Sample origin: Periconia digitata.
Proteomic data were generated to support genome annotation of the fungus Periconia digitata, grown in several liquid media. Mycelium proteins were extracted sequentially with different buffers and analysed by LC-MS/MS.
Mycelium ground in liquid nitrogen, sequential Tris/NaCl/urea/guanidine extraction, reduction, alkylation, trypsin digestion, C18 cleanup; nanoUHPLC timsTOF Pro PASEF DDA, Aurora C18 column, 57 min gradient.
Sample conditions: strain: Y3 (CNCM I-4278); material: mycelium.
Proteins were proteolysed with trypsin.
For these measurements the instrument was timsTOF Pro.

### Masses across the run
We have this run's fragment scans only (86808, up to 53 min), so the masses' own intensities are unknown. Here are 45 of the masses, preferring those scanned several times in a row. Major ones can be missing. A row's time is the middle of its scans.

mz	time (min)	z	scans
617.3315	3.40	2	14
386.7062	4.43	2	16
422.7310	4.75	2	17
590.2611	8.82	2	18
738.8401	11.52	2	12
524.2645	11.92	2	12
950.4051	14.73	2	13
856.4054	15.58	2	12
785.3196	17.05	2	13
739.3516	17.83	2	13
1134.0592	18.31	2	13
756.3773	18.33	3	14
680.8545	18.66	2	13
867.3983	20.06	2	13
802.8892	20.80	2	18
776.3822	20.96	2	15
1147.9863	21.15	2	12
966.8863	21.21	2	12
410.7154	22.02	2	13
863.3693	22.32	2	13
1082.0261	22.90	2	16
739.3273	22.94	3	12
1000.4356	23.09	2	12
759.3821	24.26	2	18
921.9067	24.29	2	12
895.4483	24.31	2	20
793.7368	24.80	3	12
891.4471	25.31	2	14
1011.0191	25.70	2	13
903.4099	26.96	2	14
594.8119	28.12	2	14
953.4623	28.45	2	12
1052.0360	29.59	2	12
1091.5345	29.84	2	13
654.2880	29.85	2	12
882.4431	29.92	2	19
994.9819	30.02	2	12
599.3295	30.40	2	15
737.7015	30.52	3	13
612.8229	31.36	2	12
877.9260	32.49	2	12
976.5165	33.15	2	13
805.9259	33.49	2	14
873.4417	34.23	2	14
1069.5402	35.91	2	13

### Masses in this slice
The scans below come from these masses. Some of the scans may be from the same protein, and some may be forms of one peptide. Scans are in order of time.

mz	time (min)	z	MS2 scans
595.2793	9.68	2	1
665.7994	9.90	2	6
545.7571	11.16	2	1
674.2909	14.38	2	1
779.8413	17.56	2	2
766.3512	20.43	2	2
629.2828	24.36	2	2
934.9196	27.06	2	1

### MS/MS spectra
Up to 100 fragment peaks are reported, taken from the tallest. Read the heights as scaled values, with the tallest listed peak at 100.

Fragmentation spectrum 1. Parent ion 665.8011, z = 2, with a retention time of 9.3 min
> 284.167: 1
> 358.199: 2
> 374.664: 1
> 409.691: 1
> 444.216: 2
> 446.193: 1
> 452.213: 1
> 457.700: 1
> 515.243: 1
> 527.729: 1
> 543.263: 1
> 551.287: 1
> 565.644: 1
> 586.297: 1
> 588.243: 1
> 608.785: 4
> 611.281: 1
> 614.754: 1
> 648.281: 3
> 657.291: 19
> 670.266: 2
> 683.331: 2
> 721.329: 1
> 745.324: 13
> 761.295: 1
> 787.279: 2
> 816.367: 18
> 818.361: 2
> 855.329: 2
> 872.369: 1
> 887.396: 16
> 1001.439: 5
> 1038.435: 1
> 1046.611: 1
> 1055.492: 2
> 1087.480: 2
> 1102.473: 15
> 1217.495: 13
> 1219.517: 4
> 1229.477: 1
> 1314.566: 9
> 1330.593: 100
Candidate sequences:
1. IDTNAASDQHMK	99%
Peaks accounted for:
- 444.22: b4
- 515.24: b5
- 543.26: y4
- 657.29: parent-NH3++
- 745.32: y6
- 816.37: y7
- 887.40: y8
- 1001.44: y9
- 1102.47: y10
- 1217.50: y11
- 1330.59: parent

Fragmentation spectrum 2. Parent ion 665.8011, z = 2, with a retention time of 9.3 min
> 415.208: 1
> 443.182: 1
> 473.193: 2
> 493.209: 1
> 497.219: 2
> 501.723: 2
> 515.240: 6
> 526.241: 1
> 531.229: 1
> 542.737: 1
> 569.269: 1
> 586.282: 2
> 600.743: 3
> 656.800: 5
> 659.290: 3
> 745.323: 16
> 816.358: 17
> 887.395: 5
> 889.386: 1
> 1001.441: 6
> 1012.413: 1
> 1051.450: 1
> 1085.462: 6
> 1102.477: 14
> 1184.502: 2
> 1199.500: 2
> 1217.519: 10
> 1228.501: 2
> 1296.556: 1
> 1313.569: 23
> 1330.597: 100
Same precursor as scan 1 and at about the same time. Shared peaks include that scan's b5, y6, y7, y8, y9, y10 and y11.
Candidate sequences:
1. IDTNAASDQHMK	99%
Peaks accounted for:
- 415.21: y3
- 515.24: b5
- 526.24: y4-NH3
- 542.74: y10-H2O++
- 586.28: b6
- 600.74: y11-NH3++
- 656.80: parent-H2O++
- 745.32: y6
- 816.36: y7
- 887.40: y8
- 1001.44: y9
- 1085.46: y10-NH3
- 1102.48: y10
- 1184.50: b11
- 1199.50: y11-H2O
- 1217.52: y11
- 1330.60: parent

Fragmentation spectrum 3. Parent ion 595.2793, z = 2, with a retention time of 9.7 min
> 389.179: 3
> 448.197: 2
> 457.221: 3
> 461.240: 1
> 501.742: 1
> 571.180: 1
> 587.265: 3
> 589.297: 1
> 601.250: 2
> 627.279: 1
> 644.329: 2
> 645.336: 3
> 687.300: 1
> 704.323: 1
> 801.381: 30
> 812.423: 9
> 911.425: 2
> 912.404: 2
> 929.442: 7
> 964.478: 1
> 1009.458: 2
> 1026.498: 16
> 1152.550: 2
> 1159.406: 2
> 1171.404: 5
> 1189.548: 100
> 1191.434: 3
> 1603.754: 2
Candidate sequences:
1. YPQPDQQSAR	99%
Peaks accounted for:
- 389.18: b3
- 461.24: y4
- 589.30: y5
- 601.25: b5
- 687.30: y6-NH3
- 704.32: y6
- 801.38: y7
- 911.43: y8-H2O
- 912.40: y8-NH3
- 929.44: y8
- 1009.46: y9-NH3
- 1026.50: y9
- 1189.55: parent

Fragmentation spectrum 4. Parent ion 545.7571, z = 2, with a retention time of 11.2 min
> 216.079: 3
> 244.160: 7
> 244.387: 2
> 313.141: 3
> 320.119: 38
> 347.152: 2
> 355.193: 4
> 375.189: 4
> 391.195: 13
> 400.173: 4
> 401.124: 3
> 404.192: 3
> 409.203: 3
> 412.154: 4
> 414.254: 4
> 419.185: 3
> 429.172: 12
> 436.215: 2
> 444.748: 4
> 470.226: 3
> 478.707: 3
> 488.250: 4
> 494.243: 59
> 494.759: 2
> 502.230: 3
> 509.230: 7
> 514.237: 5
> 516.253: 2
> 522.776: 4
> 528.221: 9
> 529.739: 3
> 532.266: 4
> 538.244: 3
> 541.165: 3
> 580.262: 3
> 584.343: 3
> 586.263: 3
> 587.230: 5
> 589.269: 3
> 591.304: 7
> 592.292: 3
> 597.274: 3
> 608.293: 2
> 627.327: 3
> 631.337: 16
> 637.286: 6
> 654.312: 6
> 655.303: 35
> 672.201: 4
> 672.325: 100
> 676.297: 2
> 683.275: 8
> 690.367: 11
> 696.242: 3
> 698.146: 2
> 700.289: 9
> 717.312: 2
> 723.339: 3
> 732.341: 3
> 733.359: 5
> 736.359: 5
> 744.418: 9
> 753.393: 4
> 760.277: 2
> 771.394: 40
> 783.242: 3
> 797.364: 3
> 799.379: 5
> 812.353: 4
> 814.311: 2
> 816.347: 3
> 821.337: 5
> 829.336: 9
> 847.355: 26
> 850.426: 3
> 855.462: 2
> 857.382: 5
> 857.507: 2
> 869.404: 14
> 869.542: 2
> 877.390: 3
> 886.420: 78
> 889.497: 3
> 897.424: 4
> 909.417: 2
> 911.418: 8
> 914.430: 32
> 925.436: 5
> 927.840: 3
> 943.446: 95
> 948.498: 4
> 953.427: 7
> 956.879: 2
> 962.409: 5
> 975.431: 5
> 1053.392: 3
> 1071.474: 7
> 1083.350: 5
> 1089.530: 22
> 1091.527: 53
Candidate sequences:
1. FGDVQGNEPK	99%
Peaks accounted for:
- 244.16: y2
- 320.12: b3
- 355.19: y3-H2O
- 391.20: a4
- 419.19: b4
- 429.17: int. QGNE
- 470.23: y4-NH3
- 586.26: b6-H2O
- 587.23: b6-NH3
- 654.31: y6-H2O
- 655.30: y6-NH3
- 672.33: y6
- 700.29: b7-H2O
- 753.39: y7-H2O
- 771.39: y7
- 829.34: b8-H2O
- 847.36: b8
- 869.40: y8-NH3
- 886.42: y8
- 925.44: y9-H2O
- 943.45: y9

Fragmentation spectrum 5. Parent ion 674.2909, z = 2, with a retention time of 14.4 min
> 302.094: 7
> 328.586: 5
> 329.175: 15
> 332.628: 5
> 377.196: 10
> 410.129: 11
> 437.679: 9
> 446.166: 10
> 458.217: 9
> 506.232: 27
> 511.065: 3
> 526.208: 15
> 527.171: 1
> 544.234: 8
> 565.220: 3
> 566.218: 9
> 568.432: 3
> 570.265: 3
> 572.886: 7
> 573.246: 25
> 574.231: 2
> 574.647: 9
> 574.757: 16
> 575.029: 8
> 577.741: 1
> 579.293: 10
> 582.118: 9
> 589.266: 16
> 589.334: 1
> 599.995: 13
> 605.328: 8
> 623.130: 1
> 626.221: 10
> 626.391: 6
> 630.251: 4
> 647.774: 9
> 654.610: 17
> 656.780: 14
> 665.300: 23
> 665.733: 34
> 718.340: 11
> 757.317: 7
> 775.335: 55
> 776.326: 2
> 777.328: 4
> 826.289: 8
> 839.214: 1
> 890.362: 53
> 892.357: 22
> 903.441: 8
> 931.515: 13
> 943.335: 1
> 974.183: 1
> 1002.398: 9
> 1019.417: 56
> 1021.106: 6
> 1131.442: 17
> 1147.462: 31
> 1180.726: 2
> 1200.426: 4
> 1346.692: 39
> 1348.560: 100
Candidate sequences:
1. SIQEDGPDEAMR	99%
Peaks accounted for:
- 302.09: int. EDG
- 329.18: b3
- 377.20: y3
- 458.22: b4
- 506.23: y4
- 565.22: y10-H2O++
- 573.25: b5
- 574.23: y10++
- 665.30: parent-H2O++
- 757.32: y7-H2O
- 775.34: y7
- 890.36: y8
- 1002.40: y9-NH3
- 1019.42: y9
- 1147.46: y10

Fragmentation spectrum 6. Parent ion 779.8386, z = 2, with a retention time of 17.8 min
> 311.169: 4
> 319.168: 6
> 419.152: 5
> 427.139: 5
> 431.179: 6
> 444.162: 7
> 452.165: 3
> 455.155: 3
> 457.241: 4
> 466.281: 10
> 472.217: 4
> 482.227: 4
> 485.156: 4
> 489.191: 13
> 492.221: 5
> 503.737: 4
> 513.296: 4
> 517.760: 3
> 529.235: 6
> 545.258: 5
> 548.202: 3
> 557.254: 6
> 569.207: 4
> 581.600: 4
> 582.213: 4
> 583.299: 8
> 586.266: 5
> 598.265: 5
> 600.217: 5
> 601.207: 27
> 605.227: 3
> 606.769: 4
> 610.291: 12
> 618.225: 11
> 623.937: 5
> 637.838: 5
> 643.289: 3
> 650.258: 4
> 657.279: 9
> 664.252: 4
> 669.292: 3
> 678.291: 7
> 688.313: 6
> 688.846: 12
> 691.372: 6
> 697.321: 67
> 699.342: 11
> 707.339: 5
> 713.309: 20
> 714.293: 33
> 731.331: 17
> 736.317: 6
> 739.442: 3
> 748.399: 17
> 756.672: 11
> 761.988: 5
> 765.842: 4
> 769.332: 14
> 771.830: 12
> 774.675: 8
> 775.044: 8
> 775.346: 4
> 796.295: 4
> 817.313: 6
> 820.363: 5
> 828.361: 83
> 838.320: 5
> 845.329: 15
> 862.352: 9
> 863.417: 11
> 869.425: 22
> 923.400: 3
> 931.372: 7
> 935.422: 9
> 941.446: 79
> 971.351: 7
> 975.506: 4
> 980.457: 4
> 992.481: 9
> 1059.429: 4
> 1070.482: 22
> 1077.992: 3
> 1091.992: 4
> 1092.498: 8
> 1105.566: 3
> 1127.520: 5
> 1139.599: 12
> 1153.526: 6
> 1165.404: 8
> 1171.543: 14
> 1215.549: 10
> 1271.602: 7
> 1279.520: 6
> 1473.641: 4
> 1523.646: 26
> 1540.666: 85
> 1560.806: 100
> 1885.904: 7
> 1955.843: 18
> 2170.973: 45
Candidate sequences:
1. ADSNTEIMSQYGSR	99%
Peaks accounted for:
- 319.17: y3
- 482.23: y4
- 489.19: b5
- 586.27: y10++
- 600.22: b6-H2O
- 601.21: b6-NH3
- 610.29: y5
- 618.23: b6
- 643.29: y11++
- 678.29: y12-NH3++
- 697.32: y6
- 713.31: b7-H2O
- 714.29: b7-NH3
- 731.33: b7
- 828.36: y7
- 845.33: b8-NH3
- 862.35: b8
- 931.37: b9-H2O
- 941.45: y8
- 1059.43: b10-H2O
- 1070.48: y9
- 1153.53: y10-H2O
- 1171.54: y10
- 1279.52: b12-H2O

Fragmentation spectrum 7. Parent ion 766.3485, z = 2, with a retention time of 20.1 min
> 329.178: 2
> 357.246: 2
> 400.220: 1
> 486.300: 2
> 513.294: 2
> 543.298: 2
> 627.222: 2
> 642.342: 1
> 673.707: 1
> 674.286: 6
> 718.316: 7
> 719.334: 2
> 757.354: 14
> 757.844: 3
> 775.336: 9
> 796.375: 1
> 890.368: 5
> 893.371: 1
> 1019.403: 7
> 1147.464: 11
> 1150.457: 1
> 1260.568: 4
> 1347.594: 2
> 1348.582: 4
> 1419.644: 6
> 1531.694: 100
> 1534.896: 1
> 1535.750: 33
Relative to scan 5, the neutral mass is about 184.12 Da heavier. Shared peaks include scan 5's y7, y8, y9 and y10. Shifted by that mass: scan 5's b3 to 513.29 (b5 here), b4 to 642.34 (b6 here).
Candidate sequences:
1. IASIQEDGPDEAMR	99%
Peaks accounted for:
- 329.18: int. SIQ
- 400.22: int. ASIQ
- 513.29: b5
- 642.34: b6
- 674.29: y12++
- 718.32: y6
- 757.35: parent-H2O++
- 757.84: parent-NH3++
- 775.34: y7
- 796.38: b8-H2O
- 890.37: y8
- 1019.40: y9
- 1147.46: y10
- 1260.57: y11
- 1347.59: y12
- 1531.69: parent

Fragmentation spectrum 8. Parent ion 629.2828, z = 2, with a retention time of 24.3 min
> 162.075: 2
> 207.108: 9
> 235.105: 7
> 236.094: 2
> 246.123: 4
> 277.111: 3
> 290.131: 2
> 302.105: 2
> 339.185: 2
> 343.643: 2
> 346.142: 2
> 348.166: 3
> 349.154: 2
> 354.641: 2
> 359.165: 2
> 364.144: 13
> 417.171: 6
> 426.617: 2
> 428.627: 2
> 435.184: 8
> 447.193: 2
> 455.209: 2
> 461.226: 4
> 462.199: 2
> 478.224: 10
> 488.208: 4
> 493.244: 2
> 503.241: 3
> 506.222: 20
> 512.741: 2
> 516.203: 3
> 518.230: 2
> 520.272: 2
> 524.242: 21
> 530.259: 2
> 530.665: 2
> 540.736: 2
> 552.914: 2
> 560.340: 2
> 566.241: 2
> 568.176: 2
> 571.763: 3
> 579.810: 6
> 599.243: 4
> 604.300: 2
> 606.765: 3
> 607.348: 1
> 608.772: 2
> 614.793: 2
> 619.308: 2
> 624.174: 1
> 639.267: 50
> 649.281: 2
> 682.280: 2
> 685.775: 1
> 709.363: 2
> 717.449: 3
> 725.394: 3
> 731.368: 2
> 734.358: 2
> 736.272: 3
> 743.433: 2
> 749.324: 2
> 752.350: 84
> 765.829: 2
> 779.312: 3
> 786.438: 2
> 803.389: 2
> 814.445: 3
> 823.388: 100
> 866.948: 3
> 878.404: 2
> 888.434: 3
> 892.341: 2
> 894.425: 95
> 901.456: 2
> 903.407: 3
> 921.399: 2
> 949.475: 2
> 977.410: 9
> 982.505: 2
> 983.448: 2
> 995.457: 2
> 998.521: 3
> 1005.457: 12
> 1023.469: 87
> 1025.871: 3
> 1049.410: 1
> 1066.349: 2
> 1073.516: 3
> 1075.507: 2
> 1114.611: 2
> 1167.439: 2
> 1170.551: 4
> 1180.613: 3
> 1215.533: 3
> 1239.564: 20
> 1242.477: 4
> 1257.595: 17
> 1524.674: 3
Candidate sequences:
1. SFEAAIDGEYR	99%
Peaks accounted for:
- 207.11: a2
- 235.11: b2
- 346.14: b3-H2O
- 364.14: b3
- 417.17: b4-H2O
- 435.18: b4
- 478.22: a5
- 488.21: b5-H2O
- 506.22: b5
- 524.24: y4
- 619.31: b6
- 639.27: y5
- 752.35: y6
- 823.39: y7
- 894.43: y8
- 1005.46: y9-H2O
- 1023.47: y9
- 1170.55: y10

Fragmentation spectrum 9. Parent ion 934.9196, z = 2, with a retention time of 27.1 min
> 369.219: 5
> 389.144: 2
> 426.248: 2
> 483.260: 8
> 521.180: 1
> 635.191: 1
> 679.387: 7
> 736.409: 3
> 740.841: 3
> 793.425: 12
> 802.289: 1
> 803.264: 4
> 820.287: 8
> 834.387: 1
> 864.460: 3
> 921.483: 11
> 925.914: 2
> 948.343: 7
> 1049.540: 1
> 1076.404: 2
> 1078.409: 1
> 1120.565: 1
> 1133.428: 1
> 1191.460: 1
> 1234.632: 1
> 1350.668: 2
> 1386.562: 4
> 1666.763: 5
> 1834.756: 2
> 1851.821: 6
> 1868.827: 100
Candidate sequences:
1. DSWMDNAQGAGGPVGGPPR	99%
Peaks accounted for:
- 369.22: y3
- 389.14: b3
- 426.25: y4
- 483.26: y5
- 679.39: y7
- 736.41: y8
- 740.84: y16++
- 793.43: y9
- 802.29: b7-H2O
- 803.26: b7-NH3
- 820.29: b7
- 864.46: y10
- 921.48: y11
- 925.91: parent-H2O++
- 948.34: b8
- 1049.54: y12
- 1076.40: b10
- 1120.57: y13
- 1133.43: b11
- 1234.63: y14
- 1386.56: b14
- 1666.76: y17
- 1868.83: parent

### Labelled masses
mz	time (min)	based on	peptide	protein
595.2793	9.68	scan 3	YPQPDQQSAR	Uncharacterized protein (A0A9W4UBY5)
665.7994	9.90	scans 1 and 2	IDTNAASDQHMK	RanBD1 domain-containing protein (A0A9W4UKX0)
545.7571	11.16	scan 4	FGDVQGNEPK	RanBD1 domain-containing protein (A0A9W4UKX0)
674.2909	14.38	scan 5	SIQEDGPDEAMR	RanBD1 domain-containing protein (A0A9W4UKX0)
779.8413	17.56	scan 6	ADSNTEIMSQYGSR	Uncharacterized protein (A0A9W4UBY5)
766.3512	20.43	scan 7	IASIQEDGPDEAMR	RanBD1 domain-containing protein (A0A9W4UKX0)
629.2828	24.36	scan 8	SFEAAIDGEYR	Uncharacterized protein (A0A9W4UBY5)
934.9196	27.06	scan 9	DSWMDNAQGAGGPVGGPPR	Uncharacterized protein (A0A9W4UBY5)

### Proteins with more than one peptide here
- Scans 1, 2, 4, 5 and 7: 4 peptides of RanBD1 domain-containing protein (PDIGIT_LOCUS10682, A0A9W4UKX0). These scans cover residues 37-48, 121-134 and 483-492 of its 534 residues.
- Scans 3, 6, 8 and 9: 4 peptides of Uncharacterized protein (PDIGIT_LOCUS5206, A0A9W4UBY5). These scans cover residues 9-18, 183-193, 201-214 and 243-261 of its 424 residues.